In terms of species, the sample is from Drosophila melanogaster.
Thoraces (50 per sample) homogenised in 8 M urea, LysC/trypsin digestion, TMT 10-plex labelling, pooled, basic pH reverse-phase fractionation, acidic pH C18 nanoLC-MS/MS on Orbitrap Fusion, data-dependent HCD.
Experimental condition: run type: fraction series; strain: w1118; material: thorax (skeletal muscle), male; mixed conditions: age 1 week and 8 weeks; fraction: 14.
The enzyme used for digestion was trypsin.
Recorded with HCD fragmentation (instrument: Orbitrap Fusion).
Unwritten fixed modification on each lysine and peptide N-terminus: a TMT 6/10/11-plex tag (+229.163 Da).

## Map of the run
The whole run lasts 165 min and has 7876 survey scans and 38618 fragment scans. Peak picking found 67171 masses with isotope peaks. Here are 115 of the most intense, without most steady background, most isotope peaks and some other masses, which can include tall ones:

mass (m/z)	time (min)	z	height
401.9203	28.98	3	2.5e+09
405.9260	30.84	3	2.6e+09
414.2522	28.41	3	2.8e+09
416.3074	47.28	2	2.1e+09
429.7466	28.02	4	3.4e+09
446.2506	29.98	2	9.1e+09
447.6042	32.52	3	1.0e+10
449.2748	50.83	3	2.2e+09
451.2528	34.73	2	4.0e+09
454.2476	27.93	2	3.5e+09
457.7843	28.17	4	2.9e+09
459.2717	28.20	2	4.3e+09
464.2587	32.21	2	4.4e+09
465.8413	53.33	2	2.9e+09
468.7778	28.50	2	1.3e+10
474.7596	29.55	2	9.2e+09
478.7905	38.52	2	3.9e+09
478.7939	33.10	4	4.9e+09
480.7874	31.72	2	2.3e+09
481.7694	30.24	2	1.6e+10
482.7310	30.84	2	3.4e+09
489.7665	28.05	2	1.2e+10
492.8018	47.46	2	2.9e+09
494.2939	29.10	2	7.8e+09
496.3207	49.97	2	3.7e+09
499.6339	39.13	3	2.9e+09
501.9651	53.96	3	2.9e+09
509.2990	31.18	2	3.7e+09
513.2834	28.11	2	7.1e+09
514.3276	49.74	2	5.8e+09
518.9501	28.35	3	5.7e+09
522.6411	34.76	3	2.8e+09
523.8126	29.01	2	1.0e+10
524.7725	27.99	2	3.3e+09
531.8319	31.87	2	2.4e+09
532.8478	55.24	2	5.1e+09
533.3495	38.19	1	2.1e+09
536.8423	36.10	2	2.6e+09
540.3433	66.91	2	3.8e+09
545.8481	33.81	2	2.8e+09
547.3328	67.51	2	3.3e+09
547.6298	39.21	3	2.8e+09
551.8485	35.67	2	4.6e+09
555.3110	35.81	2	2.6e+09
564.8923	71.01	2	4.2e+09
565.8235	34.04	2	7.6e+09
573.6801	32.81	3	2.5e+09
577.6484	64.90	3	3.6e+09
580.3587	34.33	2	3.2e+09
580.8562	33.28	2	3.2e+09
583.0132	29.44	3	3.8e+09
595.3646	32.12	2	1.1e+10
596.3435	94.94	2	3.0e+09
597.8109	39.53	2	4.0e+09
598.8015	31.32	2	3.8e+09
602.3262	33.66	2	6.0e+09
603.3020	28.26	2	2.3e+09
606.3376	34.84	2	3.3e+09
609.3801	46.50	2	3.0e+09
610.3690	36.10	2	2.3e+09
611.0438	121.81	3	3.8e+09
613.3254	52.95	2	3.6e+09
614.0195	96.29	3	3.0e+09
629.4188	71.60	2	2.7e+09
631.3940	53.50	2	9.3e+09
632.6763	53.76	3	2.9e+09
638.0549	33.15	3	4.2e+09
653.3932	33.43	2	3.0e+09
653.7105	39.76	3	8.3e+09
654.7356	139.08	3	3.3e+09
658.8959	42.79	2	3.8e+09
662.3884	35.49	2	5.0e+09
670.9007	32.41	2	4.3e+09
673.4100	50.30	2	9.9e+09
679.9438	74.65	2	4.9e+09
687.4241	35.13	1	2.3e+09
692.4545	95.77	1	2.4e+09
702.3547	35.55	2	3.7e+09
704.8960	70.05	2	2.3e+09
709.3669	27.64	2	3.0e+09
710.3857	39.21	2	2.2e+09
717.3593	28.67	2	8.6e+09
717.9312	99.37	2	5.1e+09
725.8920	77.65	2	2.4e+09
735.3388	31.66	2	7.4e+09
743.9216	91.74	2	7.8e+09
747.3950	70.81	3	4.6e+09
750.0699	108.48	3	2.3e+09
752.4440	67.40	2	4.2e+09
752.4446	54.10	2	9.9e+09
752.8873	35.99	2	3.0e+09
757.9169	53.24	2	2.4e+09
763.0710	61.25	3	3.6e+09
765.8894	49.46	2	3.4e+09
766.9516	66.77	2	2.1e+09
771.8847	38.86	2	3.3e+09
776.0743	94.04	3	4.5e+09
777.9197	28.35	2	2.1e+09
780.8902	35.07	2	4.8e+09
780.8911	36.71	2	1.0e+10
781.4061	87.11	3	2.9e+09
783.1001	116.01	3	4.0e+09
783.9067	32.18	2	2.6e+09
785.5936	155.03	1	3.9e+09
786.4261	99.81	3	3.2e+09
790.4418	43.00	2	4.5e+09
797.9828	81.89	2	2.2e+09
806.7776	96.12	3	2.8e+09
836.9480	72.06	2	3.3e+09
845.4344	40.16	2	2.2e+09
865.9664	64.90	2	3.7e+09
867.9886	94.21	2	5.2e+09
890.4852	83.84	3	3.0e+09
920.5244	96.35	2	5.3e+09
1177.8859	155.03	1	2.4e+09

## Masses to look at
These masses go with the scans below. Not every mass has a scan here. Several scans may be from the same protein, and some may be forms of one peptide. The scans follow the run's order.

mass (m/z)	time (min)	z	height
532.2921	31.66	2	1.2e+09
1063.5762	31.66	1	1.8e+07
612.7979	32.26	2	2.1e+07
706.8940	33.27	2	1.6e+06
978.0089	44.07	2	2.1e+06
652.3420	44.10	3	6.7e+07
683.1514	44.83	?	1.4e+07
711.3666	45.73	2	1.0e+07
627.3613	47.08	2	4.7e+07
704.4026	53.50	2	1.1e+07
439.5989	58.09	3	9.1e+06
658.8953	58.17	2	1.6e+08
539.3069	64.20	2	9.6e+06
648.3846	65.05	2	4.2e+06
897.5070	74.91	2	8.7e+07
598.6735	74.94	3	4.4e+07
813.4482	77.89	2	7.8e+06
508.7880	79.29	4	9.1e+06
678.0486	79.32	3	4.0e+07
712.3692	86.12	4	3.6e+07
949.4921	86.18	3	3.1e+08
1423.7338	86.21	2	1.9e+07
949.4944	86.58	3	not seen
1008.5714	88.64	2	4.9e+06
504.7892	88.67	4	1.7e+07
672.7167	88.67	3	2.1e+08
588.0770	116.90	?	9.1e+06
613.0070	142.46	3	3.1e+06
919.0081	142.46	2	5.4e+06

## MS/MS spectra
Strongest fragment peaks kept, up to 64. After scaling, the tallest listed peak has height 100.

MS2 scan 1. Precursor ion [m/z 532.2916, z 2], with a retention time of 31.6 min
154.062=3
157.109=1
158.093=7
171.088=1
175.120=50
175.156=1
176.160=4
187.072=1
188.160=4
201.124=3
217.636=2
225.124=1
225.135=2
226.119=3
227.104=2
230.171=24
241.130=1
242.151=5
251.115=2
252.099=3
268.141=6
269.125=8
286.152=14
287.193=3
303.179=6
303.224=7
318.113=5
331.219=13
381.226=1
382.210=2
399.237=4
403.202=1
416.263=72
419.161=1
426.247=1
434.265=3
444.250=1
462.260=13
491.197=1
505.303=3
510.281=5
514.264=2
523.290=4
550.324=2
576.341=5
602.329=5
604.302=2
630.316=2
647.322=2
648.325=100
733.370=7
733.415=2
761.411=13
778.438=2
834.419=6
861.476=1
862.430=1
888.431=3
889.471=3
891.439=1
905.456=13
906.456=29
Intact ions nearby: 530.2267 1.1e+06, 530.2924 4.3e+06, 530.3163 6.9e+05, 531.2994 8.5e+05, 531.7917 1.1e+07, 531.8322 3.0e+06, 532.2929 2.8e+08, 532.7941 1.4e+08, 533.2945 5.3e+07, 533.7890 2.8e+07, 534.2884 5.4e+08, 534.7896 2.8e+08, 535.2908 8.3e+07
Matches: {"TMADIQR": "98%"}
Fragment annotation: 175.120 = y(1); 303.179 = y(2); 416.263 = y(3); 602.329 = y(5); 733.370 = y(6); 331.219 = b(1); 462.260 = b(2); 648.325 = b(4); 761.411 = b(5); 889.471 = b(6); 157.109 = y(1)-H2O; 158.093 = y(1)-NH3; 286.152 = y(2)-NH3; 399.237 = y(3)-NH3; 514.264 = y(4)-NH3; 444.250 = b(2)-H2O; 630.316 = b(4)-H2O; 303.224 = a(1); 434.265 = a(2); 505.303 = a(3); 733.415 = a(5); 861.476 = a(6); 523.290 = prec-H2O 2+; 187.072 = internal-AD; 242.151 = internal-IQ; 318.113 = internal-MAD; 230.171 = tag ion

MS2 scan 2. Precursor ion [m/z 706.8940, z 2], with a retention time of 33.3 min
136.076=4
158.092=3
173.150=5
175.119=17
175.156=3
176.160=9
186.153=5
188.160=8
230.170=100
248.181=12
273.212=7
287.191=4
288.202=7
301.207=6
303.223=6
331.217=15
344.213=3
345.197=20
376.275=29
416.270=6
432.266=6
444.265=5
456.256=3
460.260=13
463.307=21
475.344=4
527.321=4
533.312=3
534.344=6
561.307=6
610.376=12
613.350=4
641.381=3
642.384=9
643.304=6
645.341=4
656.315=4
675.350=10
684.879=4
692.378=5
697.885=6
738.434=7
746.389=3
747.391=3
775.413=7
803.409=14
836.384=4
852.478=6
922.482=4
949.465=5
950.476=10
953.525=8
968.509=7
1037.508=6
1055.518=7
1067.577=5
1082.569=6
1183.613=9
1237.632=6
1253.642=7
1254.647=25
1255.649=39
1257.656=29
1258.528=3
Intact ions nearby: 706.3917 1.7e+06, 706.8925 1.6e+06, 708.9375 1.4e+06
Matches: {"TETNQFSK": "99%"}
Fragment annotation: 376.275 = y(1); 463.307 = y(2); 610.376 = y(3); 738.434 = y(4); 852.478 = y(5); 953.525 = y(6); 1082.569 = y(7); 331.217 = b(1); 460.260 = b(2); 561.307 = b(3); 675.350 = b(4); 803.409 = b(5); 950.476 = b(6); 1037.508 = b(7); 303.223 = a(1); 432.266 = a(2); 533.312 = a(3); 775.413 = a(5); 922.482 = a(6); 697.885 = prec-H2O 2+; 230.170 = tag ion

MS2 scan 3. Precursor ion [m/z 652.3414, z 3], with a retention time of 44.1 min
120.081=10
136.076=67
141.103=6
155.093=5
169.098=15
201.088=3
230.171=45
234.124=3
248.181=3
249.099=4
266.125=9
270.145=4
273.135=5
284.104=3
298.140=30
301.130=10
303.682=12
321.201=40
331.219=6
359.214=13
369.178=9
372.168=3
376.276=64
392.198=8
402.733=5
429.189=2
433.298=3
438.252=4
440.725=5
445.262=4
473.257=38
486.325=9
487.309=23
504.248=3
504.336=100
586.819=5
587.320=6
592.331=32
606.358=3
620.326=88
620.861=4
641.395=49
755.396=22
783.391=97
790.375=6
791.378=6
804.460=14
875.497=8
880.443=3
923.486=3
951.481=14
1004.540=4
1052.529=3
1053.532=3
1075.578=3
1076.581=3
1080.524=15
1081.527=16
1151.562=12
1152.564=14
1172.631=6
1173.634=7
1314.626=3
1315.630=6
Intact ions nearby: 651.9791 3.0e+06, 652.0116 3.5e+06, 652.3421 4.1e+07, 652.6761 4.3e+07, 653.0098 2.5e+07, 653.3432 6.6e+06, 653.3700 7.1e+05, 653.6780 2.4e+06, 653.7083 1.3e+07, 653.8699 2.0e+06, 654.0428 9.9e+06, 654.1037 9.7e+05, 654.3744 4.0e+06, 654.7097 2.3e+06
Matches: {"ENFYPAEAYHQK": "99%"}
Fragment annotation: 376.276 = y(1); 504.336 = y(2); 641.395 = y(3); 321.201 = y(3) 2+; 804.460 = y(4); 402.733 = y(4) 2+; 875.497 = y(5); 438.252 = y(5) 2+; 1004.540 = y(6); 1075.578 = y(7); 1172.631 = y(8); 586.819 = y(8) 2+; 359.214 = b(1); 473.257 = b(2); 620.326 = b(3); 783.391 = b(4); 880.443 = b(5); 951.481 = b(6); 1080.524 = b(7); 1151.562 = b(8); 1314.626 = b(9); 790.375 = b(11) 2+; 486.325 = y(2)-H2O; 487.309 = y(2)-NH3; 331.219 = a(1); 445.262 = a(2); 592.331 = a(3); 755.396 = a(4); 923.486 = a(6); 1052.529 = a(7); 141.103 = internal-PA-CO; 169.098 = internal-PA; 201.088 = internal-AE; 266.125 = internal-HQ; 273.135 = internal-YH-CO; 298.140 = internal-PAE; 301.130 = internal-YH; 369.178 = internal-PAEA; 372.168 = internal-AYH; 429.189 = internal-YHQ; 120.081 = Imm-F; 136.076 = Imm-Y; 230.171 = tag ion; 587.320 = y(8) 2+ 13C; 1053.532 = a(7) 13C; 1076.581 = y(7) 13C; 1081.527 = b(7) 13C; 1152.564 = b(8) 13C; 1173.634 = y(8) 13C

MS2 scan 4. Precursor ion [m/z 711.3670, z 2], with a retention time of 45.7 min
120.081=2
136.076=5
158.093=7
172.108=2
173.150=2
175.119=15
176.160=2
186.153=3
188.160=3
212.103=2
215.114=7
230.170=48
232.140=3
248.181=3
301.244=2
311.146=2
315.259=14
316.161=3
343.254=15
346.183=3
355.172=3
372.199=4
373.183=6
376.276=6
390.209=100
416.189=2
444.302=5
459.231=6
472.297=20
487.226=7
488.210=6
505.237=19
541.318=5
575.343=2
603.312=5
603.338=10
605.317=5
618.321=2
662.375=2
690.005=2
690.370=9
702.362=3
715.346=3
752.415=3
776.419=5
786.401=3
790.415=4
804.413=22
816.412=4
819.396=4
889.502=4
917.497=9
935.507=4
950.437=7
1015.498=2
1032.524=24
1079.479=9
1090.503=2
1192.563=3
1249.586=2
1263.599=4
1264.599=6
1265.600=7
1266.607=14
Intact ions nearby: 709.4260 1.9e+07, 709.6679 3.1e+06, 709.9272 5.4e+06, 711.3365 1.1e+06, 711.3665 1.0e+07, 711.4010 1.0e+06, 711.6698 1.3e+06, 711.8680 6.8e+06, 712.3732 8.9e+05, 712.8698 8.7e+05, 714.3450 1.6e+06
Matches: {"IEMSNLDGTGR": "99%"}
Fragment annotation: 175.119 = y(1); 232.140 = y(2); 390.209 = y(4); 505.237 = y(5); 618.321 = y(6); 819.396 = y(8); 950.437 = y(9); 1079.479 = y(10); 343.254 = b(1); 472.297 = b(2); 603.338 = b(3); 690.370 = b(4); 804.413 = b(5); 917.497 = b(6); 1032.524 = b(7); 158.093 = y(1)-NH3; 215.114 = y(2)-NH3; 316.161 = y(3)-NH3; 372.199 = y(4)-H2O; 373.183 = y(4)-NH3; 487.226 = y(5)-H2O; 488.210 = y(5)-NH3; 786.401 = b(5)-H2O; 1015.498 = b(7)-NH3; 315.259 = a(1); 444.302 = a(2); 575.343 = a(3); 662.375 = a(4); 776.419 = a(5); 889.502 = a(6); 702.362 = prec-H2O 2+; 230.170 = tag ion

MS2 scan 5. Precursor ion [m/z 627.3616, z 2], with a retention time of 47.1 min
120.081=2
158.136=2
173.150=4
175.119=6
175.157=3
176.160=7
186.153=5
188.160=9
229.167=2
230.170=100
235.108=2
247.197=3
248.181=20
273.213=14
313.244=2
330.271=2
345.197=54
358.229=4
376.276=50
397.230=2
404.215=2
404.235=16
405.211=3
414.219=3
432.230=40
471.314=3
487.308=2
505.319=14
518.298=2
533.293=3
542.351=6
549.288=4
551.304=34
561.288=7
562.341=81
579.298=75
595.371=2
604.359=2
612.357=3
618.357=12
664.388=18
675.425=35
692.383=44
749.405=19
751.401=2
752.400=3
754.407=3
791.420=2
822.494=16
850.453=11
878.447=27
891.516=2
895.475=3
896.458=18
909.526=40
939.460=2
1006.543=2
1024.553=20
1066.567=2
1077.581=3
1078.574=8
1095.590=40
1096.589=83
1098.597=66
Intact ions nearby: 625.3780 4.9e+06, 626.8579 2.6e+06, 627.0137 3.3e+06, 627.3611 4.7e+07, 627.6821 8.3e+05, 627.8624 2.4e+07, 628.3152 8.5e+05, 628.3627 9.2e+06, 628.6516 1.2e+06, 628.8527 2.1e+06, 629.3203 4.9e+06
Matches: {"DSFIGEK": "99%"}
Fragment annotation: 376.276 = y(1); 505.319 = y(2); 562.341 = y(3); 675.425 = y(4); 822.494 = y(5); 909.526 = y(6); 345.197 = b(1); 432.230 = b(2); 579.298 = b(3); 692.383 = b(4); 749.405 = b(5); 878.447 = b(6); 487.308 = y(2)-H2O; 891.516 = y(6)-H2O; 414.219 = b(2)-H2O; 561.288 = b(3)-H2O; 404.235 = a(2); 551.304 = a(3); 664.388 = a(4); 850.453 = a(6); 618.357 = prec-H2O 2+; 235.108 = internal-SF; 405.211 = internal-SFIG; 120.081 = Imm-F; 230.170 = tag ion

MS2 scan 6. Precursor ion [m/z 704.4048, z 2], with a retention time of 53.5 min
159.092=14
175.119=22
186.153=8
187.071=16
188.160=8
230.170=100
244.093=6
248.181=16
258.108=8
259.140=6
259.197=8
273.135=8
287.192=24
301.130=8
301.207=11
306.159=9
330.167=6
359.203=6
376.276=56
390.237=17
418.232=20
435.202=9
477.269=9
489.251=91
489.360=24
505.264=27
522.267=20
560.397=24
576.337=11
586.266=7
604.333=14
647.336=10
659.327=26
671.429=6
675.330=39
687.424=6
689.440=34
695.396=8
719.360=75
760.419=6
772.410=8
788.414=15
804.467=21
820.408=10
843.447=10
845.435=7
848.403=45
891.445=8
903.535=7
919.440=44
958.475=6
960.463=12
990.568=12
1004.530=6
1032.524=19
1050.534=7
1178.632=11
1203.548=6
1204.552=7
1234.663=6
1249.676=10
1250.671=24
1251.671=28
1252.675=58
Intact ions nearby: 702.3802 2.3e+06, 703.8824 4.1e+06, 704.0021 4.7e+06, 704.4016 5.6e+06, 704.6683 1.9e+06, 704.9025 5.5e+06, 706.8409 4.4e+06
Matches: {"GMSVDEALK": "90%"}
Fragment annotation: 376.276 = y(1); 489.360 = y(2); 560.397 = y(3); 689.440 = y(4); 804.467 = y(5); 903.535 = y(6); 990.568 = y(7); 287.192 = b(1); 418.232 = b(2); 505.264 = b(3); 604.333 = b(4); 719.360 = b(5); 848.403 = b(6); 919.440 = b(7); 1032.524 = b(8); 671.429 = y(4)-H2O; 259.197 = a(1); 390.237 = a(2); 477.269 = a(3); 576.337 = a(4); 820.408 = a(6); 891.445 = a(7); 1004.530 = a(8); 695.396 = prec-H2O 2+; 230.170 = tag ion
Another precursor seems to contribute: GSDWLGDQDAIHYM(+15.99)TR, charge 3, m/z 704.00; its peaks: 175.119 = y(1); 489.251 = b(3); 586.266 = y(4); 675.330 = b(4); 788.414 = b(5); 845.435 = b(6); 960.463 = b(7); 1203.548 = b(9)

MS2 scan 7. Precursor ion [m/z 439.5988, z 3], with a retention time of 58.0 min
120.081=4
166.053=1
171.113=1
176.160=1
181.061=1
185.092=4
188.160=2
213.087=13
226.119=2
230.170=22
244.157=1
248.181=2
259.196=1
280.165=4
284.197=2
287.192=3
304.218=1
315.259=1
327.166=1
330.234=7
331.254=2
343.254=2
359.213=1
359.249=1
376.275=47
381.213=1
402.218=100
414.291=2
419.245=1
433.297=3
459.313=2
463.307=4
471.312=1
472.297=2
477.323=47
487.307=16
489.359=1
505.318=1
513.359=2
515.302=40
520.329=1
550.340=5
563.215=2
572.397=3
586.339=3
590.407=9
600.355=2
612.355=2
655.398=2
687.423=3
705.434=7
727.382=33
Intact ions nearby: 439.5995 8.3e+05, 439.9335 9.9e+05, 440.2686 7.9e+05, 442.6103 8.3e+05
Matches: {"GDIPDLTK": "99%"}
Fragment annotation: 376.275 = y(1); 477.323 = y(2); 590.407 = y(3); 705.434 = y(4); 287.192 = b(1); 402.218 = b(2); 515.302 = b(3); 612.355 = b(4); 727.382 = b(5); 359.249 = y(1)-NH3; 459.313 = y(2)-H2O; 572.397 = y(3)-H2O; 687.423 = y(4)-H2O; 259.196 = a(1); 487.307 = a(3); 185.092 = internal-PD-CO; 213.087 = internal-PD; 230.170 = tag ion

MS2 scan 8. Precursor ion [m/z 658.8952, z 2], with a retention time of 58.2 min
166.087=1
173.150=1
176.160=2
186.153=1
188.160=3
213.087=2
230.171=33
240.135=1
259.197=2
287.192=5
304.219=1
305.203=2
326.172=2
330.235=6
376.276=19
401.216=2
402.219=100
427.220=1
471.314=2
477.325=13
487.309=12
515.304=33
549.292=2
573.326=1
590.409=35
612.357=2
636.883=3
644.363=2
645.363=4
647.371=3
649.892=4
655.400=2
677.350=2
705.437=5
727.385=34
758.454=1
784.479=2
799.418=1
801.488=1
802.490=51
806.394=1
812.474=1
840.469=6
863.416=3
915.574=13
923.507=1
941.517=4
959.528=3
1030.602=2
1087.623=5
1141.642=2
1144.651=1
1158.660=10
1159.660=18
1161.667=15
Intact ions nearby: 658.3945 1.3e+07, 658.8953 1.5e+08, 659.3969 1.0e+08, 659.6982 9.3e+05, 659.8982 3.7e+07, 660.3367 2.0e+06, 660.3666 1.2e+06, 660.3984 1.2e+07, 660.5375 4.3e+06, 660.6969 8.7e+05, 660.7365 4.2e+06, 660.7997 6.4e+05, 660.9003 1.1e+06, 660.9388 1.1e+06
The same neutral mass as scan 7, in a different charge state and at about the same time. Recurring here: that scan's b(2), b(3), b(4), b(5), y(1), y(2), y(3) and y(4).
Matches: {"GDIPDLTK": "99%"}
Fragment annotation: 376.276 = y(1); 477.325 = y(2); 590.409 = y(3); 705.437 = y(4); 802.490 = y(5); 915.574 = y(6); 1030.602 = y(7); 287.192 = b(1); 402.219 = b(2); 515.304 = b(3); 612.357 = b(4); 727.385 = b(5); 840.469 = b(6); 941.517 = b(7); 784.479 = y(5)-H2O; 923.507 = b(7)-H2O; 259.197 = a(1); 487.309 = a(3); 812.474 = a(6); 649.892 = prec-H2O 2+; 213.087 = internal-PD; 326.172 = internal-DIP; 427.220 = internal-PDLT; 230.171 = tag ion

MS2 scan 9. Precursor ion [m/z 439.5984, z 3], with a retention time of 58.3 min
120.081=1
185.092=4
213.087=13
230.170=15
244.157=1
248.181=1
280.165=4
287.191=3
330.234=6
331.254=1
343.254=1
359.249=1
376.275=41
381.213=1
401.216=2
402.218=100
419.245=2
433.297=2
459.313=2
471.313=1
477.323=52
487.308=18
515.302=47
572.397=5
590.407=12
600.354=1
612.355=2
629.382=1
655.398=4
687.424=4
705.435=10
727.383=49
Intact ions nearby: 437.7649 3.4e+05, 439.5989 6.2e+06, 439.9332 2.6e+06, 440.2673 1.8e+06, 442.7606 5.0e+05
Same precursor as scan 7 and at about the same time. Recurring here: that scan's b(2), b(3), b(4), b(5), y(1), y(2), y(3) and y(4).
Matches: {"GDIPDLTK": "99%"}
Fragment annotation: 376.275 = y(1); 477.323 = y(2); 590.407 = y(3); 705.435 = y(4); 287.191 = b(1); 402.218 = b(2); 515.302 = b(3); 612.355 = b(4); 727.383 = b(5); 359.249 = y(1)-NH3; 459.313 = y(2)-H2O; 572.397 = y(3)-H2O; 687.424 = y(4)-H2O; 487.308 = a(3); 185.092 = internal-PD-CO; 213.087 = internal-PD; 230.170 = tag ion

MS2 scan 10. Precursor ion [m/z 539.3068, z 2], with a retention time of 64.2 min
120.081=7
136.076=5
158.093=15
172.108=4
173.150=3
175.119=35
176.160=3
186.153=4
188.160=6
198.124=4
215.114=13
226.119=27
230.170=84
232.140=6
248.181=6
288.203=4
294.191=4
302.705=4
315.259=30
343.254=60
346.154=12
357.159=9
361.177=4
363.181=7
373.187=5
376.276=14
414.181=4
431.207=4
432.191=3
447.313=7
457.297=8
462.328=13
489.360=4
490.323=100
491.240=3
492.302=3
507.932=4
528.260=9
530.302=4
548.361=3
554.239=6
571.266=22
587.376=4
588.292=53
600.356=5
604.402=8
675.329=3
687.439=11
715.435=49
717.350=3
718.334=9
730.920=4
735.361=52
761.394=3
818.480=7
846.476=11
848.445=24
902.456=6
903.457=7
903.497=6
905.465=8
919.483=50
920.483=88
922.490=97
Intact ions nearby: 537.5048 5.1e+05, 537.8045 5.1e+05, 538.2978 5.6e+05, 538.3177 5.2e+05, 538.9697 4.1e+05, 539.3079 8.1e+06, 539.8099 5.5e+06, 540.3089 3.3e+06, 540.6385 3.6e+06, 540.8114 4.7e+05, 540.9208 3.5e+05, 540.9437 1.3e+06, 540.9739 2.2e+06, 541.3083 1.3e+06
Matches: {"LFPQMGR": "99%"}
Fragment annotation: 175.119 = y(1); 232.140 = y(2); 363.181 = y(3); 491.240 = y(4); 588.292 = y(5); 735.361 = y(6); 343.254 = b(1); 490.323 = b(2); 587.376 = b(3); 715.435 = b(4); 846.476 = b(5); 903.497 = b(6); 158.093 = y(1)-NH3; 215.114 = y(2)-NH3; 346.154 = y(3)-NH3; 571.266 = y(5)-NH3; 718.334 = y(6)-NH3; 315.259 = a(1); 462.328 = a(2); 687.439 = a(4); 818.480 = a(5); 530.302 = prec-H2O 2+; 198.124 = internal-PQ-CO; 226.119 = internal-PQ; 357.159 = internal-PQM; 373.187 = internal-FPQ; 414.181 = internal-PQMG; 120.081 = Imm-F; 230.170 = tag ion

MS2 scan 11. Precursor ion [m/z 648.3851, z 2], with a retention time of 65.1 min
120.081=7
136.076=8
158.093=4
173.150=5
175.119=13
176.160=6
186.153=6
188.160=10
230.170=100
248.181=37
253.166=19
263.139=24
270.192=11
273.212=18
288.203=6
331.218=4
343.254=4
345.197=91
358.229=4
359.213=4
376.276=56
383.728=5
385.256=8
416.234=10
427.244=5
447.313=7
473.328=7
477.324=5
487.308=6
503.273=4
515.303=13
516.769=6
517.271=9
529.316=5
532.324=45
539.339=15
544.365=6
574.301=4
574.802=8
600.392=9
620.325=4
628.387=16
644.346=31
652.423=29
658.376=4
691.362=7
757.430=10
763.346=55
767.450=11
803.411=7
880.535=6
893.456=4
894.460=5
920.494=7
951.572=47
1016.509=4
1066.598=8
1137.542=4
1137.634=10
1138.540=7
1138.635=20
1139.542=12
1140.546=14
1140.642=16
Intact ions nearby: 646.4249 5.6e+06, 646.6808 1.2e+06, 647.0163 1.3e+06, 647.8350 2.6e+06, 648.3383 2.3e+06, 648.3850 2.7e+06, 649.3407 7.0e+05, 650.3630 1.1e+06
Matches: {"DALDLYK": "99%"}
Fragment annotation: 376.276 = y(1); 539.339 = y(2); 652.423 = y(3); 767.450 = y(4); 880.535 = y(5); 951.572 = y(6); 345.197 = b(1); 416.234 = b(2); 529.316 = b(3); 644.346 = b(4); 757.430 = b(5); 920.494 = b(6); 136.076 = Imm-Y; 230.170 = tag ion

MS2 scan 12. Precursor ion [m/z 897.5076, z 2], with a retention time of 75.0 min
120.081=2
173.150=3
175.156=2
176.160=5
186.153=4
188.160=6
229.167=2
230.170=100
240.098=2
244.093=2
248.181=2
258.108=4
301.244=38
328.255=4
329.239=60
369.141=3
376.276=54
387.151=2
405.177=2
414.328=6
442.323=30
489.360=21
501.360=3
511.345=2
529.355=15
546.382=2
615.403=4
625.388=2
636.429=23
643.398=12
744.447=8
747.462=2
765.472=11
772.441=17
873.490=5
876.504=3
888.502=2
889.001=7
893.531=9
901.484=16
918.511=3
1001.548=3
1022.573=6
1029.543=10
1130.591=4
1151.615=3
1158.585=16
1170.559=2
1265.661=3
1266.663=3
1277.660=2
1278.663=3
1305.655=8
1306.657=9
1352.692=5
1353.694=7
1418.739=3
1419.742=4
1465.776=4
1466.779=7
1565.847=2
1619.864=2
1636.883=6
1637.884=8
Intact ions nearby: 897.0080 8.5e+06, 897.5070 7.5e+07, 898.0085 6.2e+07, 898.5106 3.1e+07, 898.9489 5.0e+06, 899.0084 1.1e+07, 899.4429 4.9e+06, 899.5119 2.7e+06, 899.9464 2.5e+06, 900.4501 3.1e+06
Matches: {"VLSNEEQEFIK": "99%"}
Fragment annotation: 376.276 = y(1); 489.360 = y(2); 636.429 = y(3); 765.472 = y(4); 893.531 = y(5); 1022.573 = y(6); 1151.615 = y(7); 1265.661 = y(8); 1352.692 = y(9); 1465.776 = y(10); 329.239 = b(1); 442.323 = b(2); 529.355 = b(3); 643.398 = b(4); 772.441 = b(5); 901.484 = b(6); 1029.543 = b(7); 1158.585 = b(8); 1305.655 = b(9); 1418.739 = b(10); 747.462 = y(4)-H2O; 876.504 = y(5)-NH3; 511.345 = b(3)-H2O; 625.388 = b(4)-H2O; 301.244 = a(1); 414.328 = a(2); 501.360 = a(3); 615.403 = a(4); 744.447 = a(5); 873.490 = a(6); 1001.548 = a(7); 1130.591 = a(8); 1277.660 = a(9); 888.502 = prec-H2O 2+; 889.001 = prec-NH3 2+; 240.098 = internal-EQ-H2O; 244.093 = internal-NE; 258.108 = internal-EQ; 369.141 = internal-EEQ-H2O; 387.151 = internal-EEQ; 405.177 = internal-QEF; 120.081 = Imm-F; 230.170 = tag ion; 1266.663 = y(8) 13C; 1278.663 = a(9) 13C; 1306.657 = b(9) 13C; 1353.694 = y(9) 13C; 1419.742 = b(10) 13C; 1466.779 = y(10) 13C

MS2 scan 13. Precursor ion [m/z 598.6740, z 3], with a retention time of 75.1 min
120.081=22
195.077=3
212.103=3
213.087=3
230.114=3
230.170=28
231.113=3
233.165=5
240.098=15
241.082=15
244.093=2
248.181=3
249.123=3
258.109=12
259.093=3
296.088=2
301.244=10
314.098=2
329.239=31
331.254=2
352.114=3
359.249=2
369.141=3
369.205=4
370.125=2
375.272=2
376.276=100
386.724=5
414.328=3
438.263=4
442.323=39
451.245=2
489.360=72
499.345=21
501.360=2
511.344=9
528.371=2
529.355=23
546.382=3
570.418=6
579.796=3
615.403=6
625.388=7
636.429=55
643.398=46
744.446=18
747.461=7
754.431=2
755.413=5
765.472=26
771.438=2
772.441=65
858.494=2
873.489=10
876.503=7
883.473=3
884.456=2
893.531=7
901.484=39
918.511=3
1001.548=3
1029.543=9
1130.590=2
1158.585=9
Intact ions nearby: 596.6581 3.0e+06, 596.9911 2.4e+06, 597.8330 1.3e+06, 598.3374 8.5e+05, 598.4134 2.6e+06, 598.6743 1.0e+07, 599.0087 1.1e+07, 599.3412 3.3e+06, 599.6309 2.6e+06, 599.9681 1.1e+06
The same neutral mass as scan 12, in a different charge state and at about the same time. Shared peaks include scan 12's b(6), b(7), b(8), y(1), y(2), y(3), y(4) and y(5).
Matches: {"VLSNEEQEFIK": "99%"}
Fragment annotation: 376.276 = y(1); 489.360 = y(2); 636.429 = y(3); 765.472 = y(4); 893.531 = y(5); 329.239 = b(1); 442.323 = b(2); 529.355 = b(3); 643.398 = b(4); 772.441 = b(5); 901.484 = b(6); 1029.543 = b(7); 1158.585 = b(8); 359.249 = y(1)-NH3; 747.461 = y(4)-H2O; 876.503 = y(5)-NH3; 438.263 = y(5)-H2O 2+; 511.344 = b(3)-H2O; 625.388 = b(4)-H2O; 754.431 = b(5)-H2O; 755.413 = b(5)-NH3; 883.473 = b(6)-H2O; 884.456 = b(6)-NH3; 301.244 = a(1); 414.328 = a(2); 501.360 = a(3); 615.403 = a(4); 744.446 = a(5); 873.489 = a(6); 1001.548 = a(7); 1130.590 = a(8); 230.114 = internal-EQ-CO; 240.098 = internal-EQ-H2O; 241.082 = internal-EE-H2O; 244.093 = internal-NE; 258.109 = internal-EQ; 259.093 = internal-EE; 120.081 = Imm-F; 230.170 = tag ion

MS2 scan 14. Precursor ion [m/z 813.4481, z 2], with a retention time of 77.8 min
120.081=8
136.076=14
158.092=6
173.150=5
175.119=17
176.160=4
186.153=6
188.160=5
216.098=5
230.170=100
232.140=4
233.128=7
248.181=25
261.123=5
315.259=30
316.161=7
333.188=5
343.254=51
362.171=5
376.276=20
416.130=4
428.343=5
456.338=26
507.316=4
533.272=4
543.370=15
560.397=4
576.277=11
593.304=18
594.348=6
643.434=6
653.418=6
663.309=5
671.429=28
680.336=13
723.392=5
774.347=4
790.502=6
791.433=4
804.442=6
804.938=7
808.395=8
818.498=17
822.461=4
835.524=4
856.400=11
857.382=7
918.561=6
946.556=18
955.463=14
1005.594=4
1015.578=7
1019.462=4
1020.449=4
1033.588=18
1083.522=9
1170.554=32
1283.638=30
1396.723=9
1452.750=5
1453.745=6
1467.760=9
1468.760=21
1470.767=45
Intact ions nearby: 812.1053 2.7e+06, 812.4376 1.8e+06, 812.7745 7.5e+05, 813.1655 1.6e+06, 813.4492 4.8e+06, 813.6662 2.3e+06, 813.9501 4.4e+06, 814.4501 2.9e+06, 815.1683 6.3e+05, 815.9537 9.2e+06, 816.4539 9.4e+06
Matches: {"LLSQFQSPYTGR": "99%"}
Fragment annotation: 175.119 = y(1); 232.140 = y(2); 333.188 = y(3); 593.304 = y(5); 680.336 = y(6); 808.395 = y(7); 955.463 = y(8); 1083.522 = y(9); 1170.554 = y(10); 1283.638 = y(11); 343.254 = b(1); 456.338 = b(2); 543.370 = b(3); 671.429 = b(4); 818.498 = b(5); 946.556 = b(6); 1033.588 = b(7); 158.092 = y(1)-NH3; 316.161 = y(3)-NH3; 576.277 = y(5)-NH3; 663.309 = y(6)-NH3; 653.418 = b(4)-H2O; 1015.578 = b(7)-H2O; 315.259 = a(1); 428.343 = a(2); 643.434 = a(4); 790.502 = a(5); 918.561 = a(6); 1005.594 = a(7); 804.442 = prec-H2O 2+; 804.938 = prec-NH3 2+; 216.098 = internal-SQ; 233.128 = internal-PY-CO; 261.123 = internal-PY; 362.171 = internal-PYT; 120.081 = Imm-F; 136.076 = Imm-Y; 230.170 = tag ion

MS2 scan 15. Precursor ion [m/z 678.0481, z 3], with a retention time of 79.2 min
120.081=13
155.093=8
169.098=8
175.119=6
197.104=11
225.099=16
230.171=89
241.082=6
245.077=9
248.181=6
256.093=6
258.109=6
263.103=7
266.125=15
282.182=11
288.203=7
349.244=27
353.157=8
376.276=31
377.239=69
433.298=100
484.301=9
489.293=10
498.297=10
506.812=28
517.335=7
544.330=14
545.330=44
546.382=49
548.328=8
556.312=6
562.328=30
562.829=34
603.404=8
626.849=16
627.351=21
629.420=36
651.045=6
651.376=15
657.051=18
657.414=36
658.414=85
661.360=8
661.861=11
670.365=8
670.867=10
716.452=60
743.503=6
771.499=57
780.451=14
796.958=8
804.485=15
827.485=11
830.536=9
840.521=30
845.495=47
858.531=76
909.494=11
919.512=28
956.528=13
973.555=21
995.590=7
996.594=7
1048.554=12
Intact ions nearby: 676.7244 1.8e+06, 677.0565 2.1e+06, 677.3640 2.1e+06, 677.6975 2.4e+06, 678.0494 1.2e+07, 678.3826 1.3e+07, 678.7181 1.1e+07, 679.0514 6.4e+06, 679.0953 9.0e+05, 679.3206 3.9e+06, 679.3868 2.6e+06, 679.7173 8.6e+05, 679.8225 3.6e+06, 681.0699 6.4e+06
Matches: {"FPALLSHQESM(+15.99)IGK": "99%"}
Fragment annotation: 376.276 = y(1); 433.298 = y(2); 546.382 = y(3); 780.451 = y(5); 909.494 = y(6); 377.239 = b(1); 545.330 = b(3); 658.414 = b(4); 771.499 = b(5); 858.531 = b(6); 995.590 = b(7); 498.297 = b(7) 2+; 562.328 = b(8) 2+; 626.849 = b(9) 2+; 670.365 = b(10) 2+; 629.420 = y(4)-CH4SO; 716.452 = y(5)-CH4SO; 845.495 = y(6)-CH4SO; 973.555 = y(7)-CH4SO; 840.521 = b(6)-H2O; 489.293 = b(7)-H2O 2+; 661.360 = b(10)-H2O 2+; 349.244 = a(1); 517.335 = a(3); 743.503 = a(5); 830.536 = a(6); 169.098 = internal-PA; 197.104 = internal-SH-CO; 225.099 = internal-SH; 258.109 = internal-QE; 266.125 = internal-HQ; 282.182 = internal-PAL; 353.157 = internal-SHQ; 120.081 = Imm-F; 230.171 = tag ion; 562.829 = b(8) 2+ 13C; 627.351 = b(9) 2+ 13C; 661.861 = b(10)-H2O 2+ 13C; 670.867 = b(10) 2+ 13C; 996.594 = b(7) 13C

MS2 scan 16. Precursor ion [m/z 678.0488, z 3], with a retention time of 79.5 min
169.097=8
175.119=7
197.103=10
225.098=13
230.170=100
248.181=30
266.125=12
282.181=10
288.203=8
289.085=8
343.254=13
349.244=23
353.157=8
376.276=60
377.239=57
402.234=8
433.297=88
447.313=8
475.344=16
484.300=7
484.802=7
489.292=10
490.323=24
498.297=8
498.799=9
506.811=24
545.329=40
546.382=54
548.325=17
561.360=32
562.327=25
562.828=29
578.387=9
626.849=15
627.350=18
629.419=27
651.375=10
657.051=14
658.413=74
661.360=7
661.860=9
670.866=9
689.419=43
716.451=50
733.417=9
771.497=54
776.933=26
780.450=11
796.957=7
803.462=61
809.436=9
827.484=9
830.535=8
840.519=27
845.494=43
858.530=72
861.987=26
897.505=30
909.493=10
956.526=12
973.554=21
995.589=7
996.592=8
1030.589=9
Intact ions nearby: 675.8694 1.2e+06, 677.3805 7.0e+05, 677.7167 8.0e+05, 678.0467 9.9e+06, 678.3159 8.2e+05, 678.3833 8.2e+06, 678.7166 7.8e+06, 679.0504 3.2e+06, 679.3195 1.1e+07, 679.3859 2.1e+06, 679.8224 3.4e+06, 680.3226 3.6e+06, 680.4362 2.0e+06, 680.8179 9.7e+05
The same precursor as scan 15 and at about the same time. The peaks in common include scan 15's b(7) 2+, b(8) 2+, b(9) 2+, y(1), y(2), y(3), y(5) and y(6).
Matches: {"FPALLSHQESM(+15.99)IGK": "99%"}
Fragment annotation: 376.276 = y(1); 433.297 = y(2); 546.382 = y(3); 780.450 = y(5); 909.493 = y(6); 377.239 = b(1); 545.329 = b(3); 658.413 = b(4); 771.497 = b(5); 858.530 = b(6); 995.589 = b(7); 498.297 = b(7) 2+; 562.327 = b(8) 2+; 626.849 = b(9) 2+; 629.419 = y(4)-CH4SO; 716.451 = y(5)-CH4SO; 845.494 = y(6)-CH4SO; 973.554 = y(7)-CH4SO; 840.519 = b(6)-H2O; 489.292 = b(7)-H2O 2+; 661.360 = b(10)-H2O 2+; 349.244 = a(1); 830.535 = a(6); 169.097 = internal-PA; 197.103 = internal-SH-CO; 225.098 = internal-SH; 266.125 = internal-HQ; 282.181 = internal-PAL; 353.157 = internal-SHQ; 230.170 = tag ion; 498.799 = b(7) 2+ 13C; 562.828 = b(8) 2+ 13C; 627.350 = b(9) 2+ 13C; 661.860 = b(10)-H2O 2+ 13C; 996.592 = b(7) 13C

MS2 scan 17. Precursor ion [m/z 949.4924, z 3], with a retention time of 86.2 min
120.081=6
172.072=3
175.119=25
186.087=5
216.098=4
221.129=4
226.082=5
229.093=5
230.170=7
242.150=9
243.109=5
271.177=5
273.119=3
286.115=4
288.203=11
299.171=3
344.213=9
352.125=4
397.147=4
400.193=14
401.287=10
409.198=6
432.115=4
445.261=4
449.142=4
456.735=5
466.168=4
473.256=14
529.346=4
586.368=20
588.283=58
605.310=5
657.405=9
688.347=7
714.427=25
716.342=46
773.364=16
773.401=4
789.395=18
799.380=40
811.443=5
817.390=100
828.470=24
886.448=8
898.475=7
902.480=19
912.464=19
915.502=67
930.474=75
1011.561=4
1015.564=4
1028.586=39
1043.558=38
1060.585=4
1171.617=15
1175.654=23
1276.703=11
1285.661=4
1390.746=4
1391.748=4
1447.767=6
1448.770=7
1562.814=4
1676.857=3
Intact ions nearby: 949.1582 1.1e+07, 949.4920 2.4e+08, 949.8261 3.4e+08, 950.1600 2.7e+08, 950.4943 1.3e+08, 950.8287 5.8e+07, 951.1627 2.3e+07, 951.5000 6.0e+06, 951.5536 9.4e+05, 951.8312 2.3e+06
Matches: {"NEDQTILQNNGNTFLSNGAGQIIR": "99%"}
Fragment annotation: 175.119 = y(1); 288.203 = y(2); 401.287 = y(3); 529.346 = y(4); 586.368 = y(5); 657.405 = y(6); 714.427 = y(7); 828.470 = y(8); 915.502 = y(9); 1028.586 = y(10); 1175.654 = y(11); 1276.703 = y(12); 1390.746 = y(13); 1447.767 = y(14); 344.213 = b(1); 473.256 = b(2); 588.283 = b(3); 716.342 = b(4); 817.390 = b(5); 930.474 = b(6); 1043.558 = b(7); 1171.617 = b(8); 1285.661 = b(9); 271.177 = y(2)-NH3; 811.443 = y(8)-NH3; 898.475 = y(9)-NH3; 1011.561 = y(10)-NH3; 799.380 = b(5)-H2O; 912.464 = b(6)-H2O; 445.261 = a(2); 688.347 = a(4); 789.395 = a(5); 902.480 = a(6); 1015.564 = a(7); 172.072 = internal-NG; 186.087 = internal-GQ; 216.098 = internal-NT; 229.093 = internal-NN; 242.150 = internal-LQ; 243.109 = internal-QN; 273.119 = internal-GNT; 286.115 = internal-NNG; 299.171 = internal-GQI; 120.081 = Imm-F; 230.170 = tag ion; 1391.748 = y(13) 13C; 1448.770 = y(14) 13C

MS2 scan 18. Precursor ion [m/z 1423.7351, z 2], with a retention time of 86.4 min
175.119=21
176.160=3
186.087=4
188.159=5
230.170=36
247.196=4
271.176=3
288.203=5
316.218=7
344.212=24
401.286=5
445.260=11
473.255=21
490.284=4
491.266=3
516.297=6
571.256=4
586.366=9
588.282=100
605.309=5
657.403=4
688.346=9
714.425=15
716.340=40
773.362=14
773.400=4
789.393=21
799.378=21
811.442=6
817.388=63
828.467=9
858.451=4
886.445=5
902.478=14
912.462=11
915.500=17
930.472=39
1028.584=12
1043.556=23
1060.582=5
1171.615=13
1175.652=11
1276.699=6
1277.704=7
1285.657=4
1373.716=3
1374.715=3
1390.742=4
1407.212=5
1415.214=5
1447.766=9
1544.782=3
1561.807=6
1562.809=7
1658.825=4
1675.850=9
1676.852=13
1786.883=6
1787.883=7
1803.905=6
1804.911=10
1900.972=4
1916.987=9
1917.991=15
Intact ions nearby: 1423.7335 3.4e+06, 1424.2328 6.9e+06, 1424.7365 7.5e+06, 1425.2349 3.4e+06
The same neutral mass as scan 17, in a different charge state and at about the same time. Recurring here: that scan's y(7), y(8), y(9), y(10), y(11), y(12), y(13) and y(14).
Matches: {"NEDQTILQNNGNTFLSNGAGQIIR": "99%"}
Fragment annotation: 175.119 = y(1); 288.203 = y(2); 401.286 = y(3); 586.366 = y(5); 657.403 = y(6); 714.425 = y(7); 828.467 = y(8); 915.500 = y(9); 1028.584 = y(10); 1175.652 = y(11); 1276.699 = y(12); 1390.742 = y(13); 1447.766 = y(14); 1561.807 = y(15); 1675.850 = y(16); 1803.905 = y(17); 1916.987 = y(18); 344.212 = b(1); 473.255 = b(2); 588.282 = b(3); 716.340 = b(4); 817.388 = b(5); 930.472 = b(6); 1043.556 = b(7); 1171.615 = b(8); 1285.657 = b(9); 271.176 = y(2)-NH3; 811.442 = y(8)-NH3; 1373.716 = y(13)-NH3; 1544.782 = y(15)-NH3; 1658.825 = y(16)-NH3; 1786.883 = y(17)-NH3; 571.256 = b(3)-NH3; 799.378 = b(5)-H2O; 912.462 = b(6)-H2O; 316.218 = a(1); 445.260 = a(2); 688.346 = a(4); 789.393 = a(5); 902.478 = a(6); 1415.214 = prec-NH3 2+; 186.087 = internal-GQ; 230.170 = tag ion; 1277.704 = y(12) 13C; 1374.715 = y(13)-NH3 13C; 1562.809 = y(15) 13C; 1676.852 = y(16) 13C; 1787.883 = y(17)-NH3 13C; 1804.911 = y(17) 13C; 1917.991 = y(18) 13C

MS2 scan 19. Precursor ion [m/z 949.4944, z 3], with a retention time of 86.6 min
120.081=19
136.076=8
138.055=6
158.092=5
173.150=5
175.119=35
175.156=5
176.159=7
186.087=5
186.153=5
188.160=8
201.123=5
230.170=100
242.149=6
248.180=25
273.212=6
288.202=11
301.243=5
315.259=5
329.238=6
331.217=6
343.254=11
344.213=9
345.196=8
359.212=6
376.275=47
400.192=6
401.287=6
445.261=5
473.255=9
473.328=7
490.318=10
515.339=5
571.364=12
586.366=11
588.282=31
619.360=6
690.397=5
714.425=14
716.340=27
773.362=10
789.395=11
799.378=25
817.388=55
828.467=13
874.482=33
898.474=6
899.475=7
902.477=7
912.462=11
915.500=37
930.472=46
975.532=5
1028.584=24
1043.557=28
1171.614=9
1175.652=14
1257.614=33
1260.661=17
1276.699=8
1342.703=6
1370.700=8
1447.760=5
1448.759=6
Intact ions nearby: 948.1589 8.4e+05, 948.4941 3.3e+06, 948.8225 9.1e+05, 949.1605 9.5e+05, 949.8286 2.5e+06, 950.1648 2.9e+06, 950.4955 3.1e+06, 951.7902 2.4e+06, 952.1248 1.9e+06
Same neutral mass as scan 18, at another charge and at about the same time. Shared peaks include that scan's y(5), y(7), y(8), y(9), y(10), y(11), y(12) and y(14).
Matches: {"NEDQTILQNNGNTFLSNGAGQIIR": "99%"}
Fragment annotation: 175.119 = y(1); 288.202 = y(2); 401.287 = y(3); 586.366 = y(5); 714.425 = y(7); 828.467 = y(8); 915.500 = y(9); 1028.584 = y(10); 1175.652 = y(11); 1276.699 = y(12); 1447.760 = y(14); 344.213 = b(1); 473.255 = b(2); 588.282 = b(3); 716.340 = b(4); 817.388 = b(5); 930.472 = b(6); 1043.557 = b(7); 1171.614 = b(8); 158.092 = y(1)-NH3; 898.474 = y(9)-NH3; 799.378 = b(5)-H2O; 912.462 = b(6)-H2O; 445.261 = a(2); 789.395 = a(5); 902.477 = a(6); 186.087 = internal-GQ; 201.123 = internal-LS; 242.149 = internal-LQ; 120.081 = Imm-F; 230.170 = tag ion; 1448.759 = y(14) 13C

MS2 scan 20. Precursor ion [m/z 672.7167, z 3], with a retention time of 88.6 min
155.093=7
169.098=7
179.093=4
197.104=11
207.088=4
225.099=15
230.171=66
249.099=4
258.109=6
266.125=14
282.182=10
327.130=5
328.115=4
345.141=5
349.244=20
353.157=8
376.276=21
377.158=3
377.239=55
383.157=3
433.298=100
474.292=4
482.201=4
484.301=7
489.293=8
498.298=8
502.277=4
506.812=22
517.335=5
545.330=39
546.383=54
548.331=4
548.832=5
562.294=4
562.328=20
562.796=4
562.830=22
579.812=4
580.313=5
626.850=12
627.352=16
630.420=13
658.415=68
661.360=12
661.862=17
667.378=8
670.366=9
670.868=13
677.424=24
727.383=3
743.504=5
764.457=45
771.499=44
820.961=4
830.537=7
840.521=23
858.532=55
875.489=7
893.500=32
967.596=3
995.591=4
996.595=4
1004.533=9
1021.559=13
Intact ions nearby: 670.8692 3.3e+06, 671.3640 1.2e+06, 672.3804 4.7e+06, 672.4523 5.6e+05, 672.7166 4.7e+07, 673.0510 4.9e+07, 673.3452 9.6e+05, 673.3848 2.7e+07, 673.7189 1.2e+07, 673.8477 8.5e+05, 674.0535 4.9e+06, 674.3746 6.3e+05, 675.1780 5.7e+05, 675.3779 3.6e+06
Against scan 15, the neutral mass is about 15.99 Da lighter. Shared peaks include that scan's b(7), b(7) 2+, b(8) 2+, b(9) 2+, b(10) 2+, y(1), y(2) and y(3). Shifted by that mass: that scan's y(5) to 764.457, y(6) to 893.500.
Matches: {"FPALLSHQESMIGK": "99%"}
Fragment annotation: 376.276 = y(1); 433.298 = y(2); 546.383 = y(3); 677.424 = y(4); 764.457 = y(5); 893.500 = y(6); 1021.559 = y(7); 579.812 = y(8) 2+; 377.239 = b(1); 474.292 = b(2); 545.330 = b(3); 658.415 = b(4); 771.499 = b(5); 858.532 = b(6); 995.591 = b(7); 498.298 = b(7) 2+; 562.328 = b(8) 2+; 626.850 = b(9) 2+; 670.366 = b(10) 2+; 875.489 = y(6)-H2O; 1004.533 = y(7)-NH3; 502.277 = y(7)-H2O 2+; 670.868 = y(10)-H2O 2+; 840.521 = b(6)-H2O; 489.293 = b(7)-H2O 2+; 661.360 = b(10)-H2O 2+; 349.244 = a(1); 517.335 = a(3); 630.420 = a(4); 743.504 = a(5); 830.537 = a(6); 967.596 = a(7); 169.098 = internal-PA; 197.104 = internal-SH-CO; 207.088 = internal-SH-H2O; 225.099 = internal-SH; 258.109 = internal-QE; 266.125 = internal-HQ; 282.182 = internal-PAL; 327.130 = internal-QES-H2O; 345.141 = internal-QES; 353.157 = internal-SHQ; 482.201 = internal-SHQE; 230.171 = tag ion; 562.830 = b(8) 2+ 13C; 580.313 = y(8) 2+ 13C; 627.352 = b(9) 2+ 13C; 661.862 = b(10)-H2O 2+ 13C; 996.595 = b(7) 13C

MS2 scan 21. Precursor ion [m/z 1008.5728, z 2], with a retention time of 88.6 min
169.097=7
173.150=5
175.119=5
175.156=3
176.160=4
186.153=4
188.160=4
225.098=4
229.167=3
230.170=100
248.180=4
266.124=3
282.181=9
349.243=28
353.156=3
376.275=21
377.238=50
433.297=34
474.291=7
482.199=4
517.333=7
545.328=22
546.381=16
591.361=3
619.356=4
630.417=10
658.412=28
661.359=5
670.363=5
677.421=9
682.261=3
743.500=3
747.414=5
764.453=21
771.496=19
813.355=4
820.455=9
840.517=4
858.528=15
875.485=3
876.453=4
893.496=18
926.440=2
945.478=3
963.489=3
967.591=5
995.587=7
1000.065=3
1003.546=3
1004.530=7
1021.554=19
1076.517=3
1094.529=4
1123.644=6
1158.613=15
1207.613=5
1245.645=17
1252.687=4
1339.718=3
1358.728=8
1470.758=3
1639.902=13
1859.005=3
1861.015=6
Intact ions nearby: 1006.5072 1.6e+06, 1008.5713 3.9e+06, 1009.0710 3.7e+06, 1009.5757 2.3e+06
Same neutral mass as scan 20, in a different charge state and at about the same time. Recurring here: that scan's b(10) 2+, y(1), y(2), y(3), y(4), y(5), y(6) and y(7).
Matches: {"FPALLSHQESMIGK": "99%"}
Fragment annotation: 376.275 = y(1); 433.297 = y(2); 546.381 = y(3); 677.421 = y(4); 764.453 = y(5); 893.496 = y(6); 1021.554 = y(7); 1158.613 = y(8); 1245.645 = y(9); 1358.728 = y(10); 1639.902 = y(13); 820.455 = y(13) 2+; 377.238 = b(1); 474.291 = b(2); 545.328 = b(3); 658.412 = b(4); 771.496 = b(5); 858.528 = b(6); 995.587 = b(7); 1123.644 = b(8); 1252.687 = b(9); 1339.718 = b(10); 670.363 = b(10) 2+; 1470.758 = b(11); 875.485 = y(6)-H2O; 1003.546 = y(7)-H2O; 1004.530 = y(7)-NH3; 840.517 = b(6)-H2O; 661.359 = b(10)-H2O 2+; 349.243 = a(1); 517.333 = a(3); 630.417 = a(4); 743.500 = a(5); 967.591 = a(7); 1000.065 = prec-NH3 2+; 169.097 = internal-PA; 225.098 = internal-SH; 266.124 = internal-HQ; 282.181 = internal-PAL; 353.156 = internal-SHQ; 482.199 = internal-SHQE; 619.356 = internal-PALLSH; 230.170 = tag ion

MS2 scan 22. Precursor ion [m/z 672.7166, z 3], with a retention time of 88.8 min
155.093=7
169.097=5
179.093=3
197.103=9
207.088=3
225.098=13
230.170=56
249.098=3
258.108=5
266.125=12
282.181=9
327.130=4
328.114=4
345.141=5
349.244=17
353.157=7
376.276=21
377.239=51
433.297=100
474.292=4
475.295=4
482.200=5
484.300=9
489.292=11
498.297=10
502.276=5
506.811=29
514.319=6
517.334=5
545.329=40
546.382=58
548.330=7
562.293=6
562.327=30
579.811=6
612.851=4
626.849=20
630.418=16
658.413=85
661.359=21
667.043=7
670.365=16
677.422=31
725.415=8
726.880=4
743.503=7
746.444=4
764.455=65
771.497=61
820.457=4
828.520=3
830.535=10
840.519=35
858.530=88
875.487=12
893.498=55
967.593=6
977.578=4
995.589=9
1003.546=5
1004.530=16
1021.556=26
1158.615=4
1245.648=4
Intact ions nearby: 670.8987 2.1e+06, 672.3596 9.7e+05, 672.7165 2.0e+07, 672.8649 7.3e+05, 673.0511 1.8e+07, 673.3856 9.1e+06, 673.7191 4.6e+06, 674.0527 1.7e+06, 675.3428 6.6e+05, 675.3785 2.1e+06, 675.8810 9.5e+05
Same precursor as scan 20 and at about the same time. The peaks in common include scan 20's y(1), y(2), y(3), y(4), y(5), y(6), y(7) and y(8) 2+.
Matches: {"FPALLSHQESMIGK": "99%"}
Fragment annotation: 376.276 = y(1); 433.297 = y(2); 546.382 = y(3); 677.422 = y(4); 764.455 = y(5); 893.498 = y(6); 1021.556 = y(7); 1158.615 = y(8); 579.811 = y(8) 2+; 1245.648 = y(9); 820.457 = y(13) 2+; 377.239 = b(1); 474.292 = b(2); 545.329 = b(3); 658.413 = b(4); 771.497 = b(5); 858.530 = b(6); 995.589 = b(7); 498.297 = b(7) 2+; 562.327 = b(8) 2+; 626.849 = b(9) 2+; 670.365 = b(10) 2+; 746.444 = y(5)-H2O; 875.487 = y(6)-H2O; 1003.546 = y(7)-H2O; 1004.530 = y(7)-NH3; 502.276 = y(7)-H2O 2+; 840.519 = b(6)-H2O; 977.578 = b(7)-H2O; 489.292 = b(7)-H2O 2+; 661.359 = b(10)-H2O 2+; 726.880 = b(11)-H2O 2+; 349.244 = a(1); 517.334 = a(3); 630.418 = a(4); 743.503 = a(5); 830.535 = a(6); 967.593 = a(7); 667.043 = prec-NH3 3+; 169.097 = internal-PA; 197.103 = internal-SH-CO; 207.088 = internal-SH-H2O; 225.098 = internal-SH; 258.108 = internal-QE; 266.125 = internal-HQ; 282.181 = internal-PAL; 327.130 = internal-QES-H2O; 345.141 = internal-QES; 353.157 = internal-SHQ; 482.200 = internal-SHQE; 230.170 = tag ion

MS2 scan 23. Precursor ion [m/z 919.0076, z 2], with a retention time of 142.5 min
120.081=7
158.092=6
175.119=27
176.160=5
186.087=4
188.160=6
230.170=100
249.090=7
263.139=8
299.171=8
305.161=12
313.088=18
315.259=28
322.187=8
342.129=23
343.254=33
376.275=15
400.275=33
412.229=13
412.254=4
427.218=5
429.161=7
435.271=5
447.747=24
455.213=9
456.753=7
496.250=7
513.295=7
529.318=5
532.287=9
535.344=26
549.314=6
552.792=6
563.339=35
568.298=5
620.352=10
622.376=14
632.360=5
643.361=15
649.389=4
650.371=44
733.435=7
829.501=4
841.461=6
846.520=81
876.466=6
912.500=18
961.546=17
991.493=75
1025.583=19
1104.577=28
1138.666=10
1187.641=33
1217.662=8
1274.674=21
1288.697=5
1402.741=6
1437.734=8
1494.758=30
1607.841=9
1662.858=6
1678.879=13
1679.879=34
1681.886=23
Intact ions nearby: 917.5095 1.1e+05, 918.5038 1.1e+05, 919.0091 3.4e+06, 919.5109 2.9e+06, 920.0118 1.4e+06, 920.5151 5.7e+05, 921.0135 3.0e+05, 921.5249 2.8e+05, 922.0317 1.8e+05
Matches: {"LGYSPEDIIANIFR": "99%"}
Fragment annotation: 175.119 = y(1); 322.187 = y(2); 435.271 = y(3); 549.314 = y(4); 620.352 = y(5); 733.435 = y(6); 846.520 = y(7); 961.546 = y(8); 1187.641 = y(10); 1274.674 = y(11); 1437.734 = y(12); 1494.758 = y(13); 343.254 = b(1); 400.275 = b(2); 563.339 = b(3); 650.371 = b(4); 876.466 = b(6); 991.493 = b(7); 1104.577 = b(8); 1217.662 = b(9); 1288.697 = b(10); 1402.741 = b(11); 158.092 = y(1)-NH3; 305.161 = y(2)-NH3; 532.287 = y(4)-NH3; 632.360 = b(4)-H2O; 315.259 = a(1); 535.344 = a(3); 622.376 = a(4); 186.087 = internal-AN; 299.171 = internal-IAN; 342.129 = internal-PED; 412.254 = internal-IIAN; 429.161 = internal-SPED; 455.213 = internal-PEDI; 568.298 = internal-PEDII; 120.081 = Imm-F; 230.170 = tag ion

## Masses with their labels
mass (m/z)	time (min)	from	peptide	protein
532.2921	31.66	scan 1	TMADIQR	Bbd
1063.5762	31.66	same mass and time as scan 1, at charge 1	TMADIQR	Bbd
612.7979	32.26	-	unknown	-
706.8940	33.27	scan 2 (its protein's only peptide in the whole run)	TETNQFSK	Top3alpha (rests on one peptide)
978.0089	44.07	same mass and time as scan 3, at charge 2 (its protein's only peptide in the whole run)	ENFYPAEAYHQK	MsrA (rests on one peptide)
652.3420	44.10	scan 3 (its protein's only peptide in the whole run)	ENFYPAEAYHQK	MsrA (rests on one peptide)
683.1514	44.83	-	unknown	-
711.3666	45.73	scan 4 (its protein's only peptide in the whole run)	IEMSNLDGTGR	Ndg (rests on one peptide)
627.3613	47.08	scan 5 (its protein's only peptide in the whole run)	DSFIGEK	Klp10A (rests on one peptide)
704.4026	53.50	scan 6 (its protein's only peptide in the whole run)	GMSVDEALK	mRpL22 (rests on one peptide)
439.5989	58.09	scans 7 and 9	GDIPDLTK	lap
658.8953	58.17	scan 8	GDIPDLTK	lap
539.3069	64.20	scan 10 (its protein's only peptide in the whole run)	LFPQMGR	eRF3 (rests on one peptide)
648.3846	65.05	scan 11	DALDLYK	lap
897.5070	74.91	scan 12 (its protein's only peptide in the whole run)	VLSNEEQEFIK	ND-B15 (rests on one peptide)
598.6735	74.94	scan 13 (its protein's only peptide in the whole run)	VLSNEEQEFIK	ND-B15 (rests on one peptide)
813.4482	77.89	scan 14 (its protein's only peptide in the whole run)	LLSQFQSPYTGR	mRpS18C (rests on one peptide)
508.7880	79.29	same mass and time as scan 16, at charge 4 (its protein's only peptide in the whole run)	FPALLSHQESM(+15.99)IGK	RpL10Ab (rests on one peptide)
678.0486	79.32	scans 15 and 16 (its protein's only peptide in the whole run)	FPALLSHQESM(+15.99)IGK	RpL10Ab (rests on one peptide)
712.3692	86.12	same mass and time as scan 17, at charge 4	NEDQTILQNNGNTFLSNGAGQIIR	Bbd
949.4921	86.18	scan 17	NEDQTILQNNGNTFLSNGAGQIIR	Bbd
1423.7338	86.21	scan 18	NEDQTILQNNGNTFLSNGAGQIIR	Bbd
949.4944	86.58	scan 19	NEDQTILQNNGNTFLSNGAGQIIR	Bbd
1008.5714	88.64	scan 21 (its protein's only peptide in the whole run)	FPALLSHQESMIGK	RpL10Ab (rests on one peptide)
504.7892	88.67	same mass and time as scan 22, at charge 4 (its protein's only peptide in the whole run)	FPALLSHQESMIGK	RpL10Ab (rests on one peptide)
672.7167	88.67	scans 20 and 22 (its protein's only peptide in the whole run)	FPALLSHQESMIGK	RpL10Ab (rests on one peptide)
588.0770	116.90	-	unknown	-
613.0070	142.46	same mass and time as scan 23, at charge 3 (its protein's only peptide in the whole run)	LGYSPEDIIANIFR	RfC4 (rests on one peptide)
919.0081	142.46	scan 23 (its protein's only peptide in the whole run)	LGYSPEDIIANIFR	RfC4 (rests on one peptide)

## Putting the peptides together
- Scans 1, 17, 18 and 19: 2 peptides of RH52661p (Bbd, Q8IGD1). These scans cover residues 34-57 and 233-239 of its 250 residues.
- Scans 7, 8, 9 and 11: 2 peptides of Phosphatidylinositol-binding clathrin assembly protein LAP (lap, Q9VI75). These scans cover residues 246-252 and 276-283 of its 468 residues.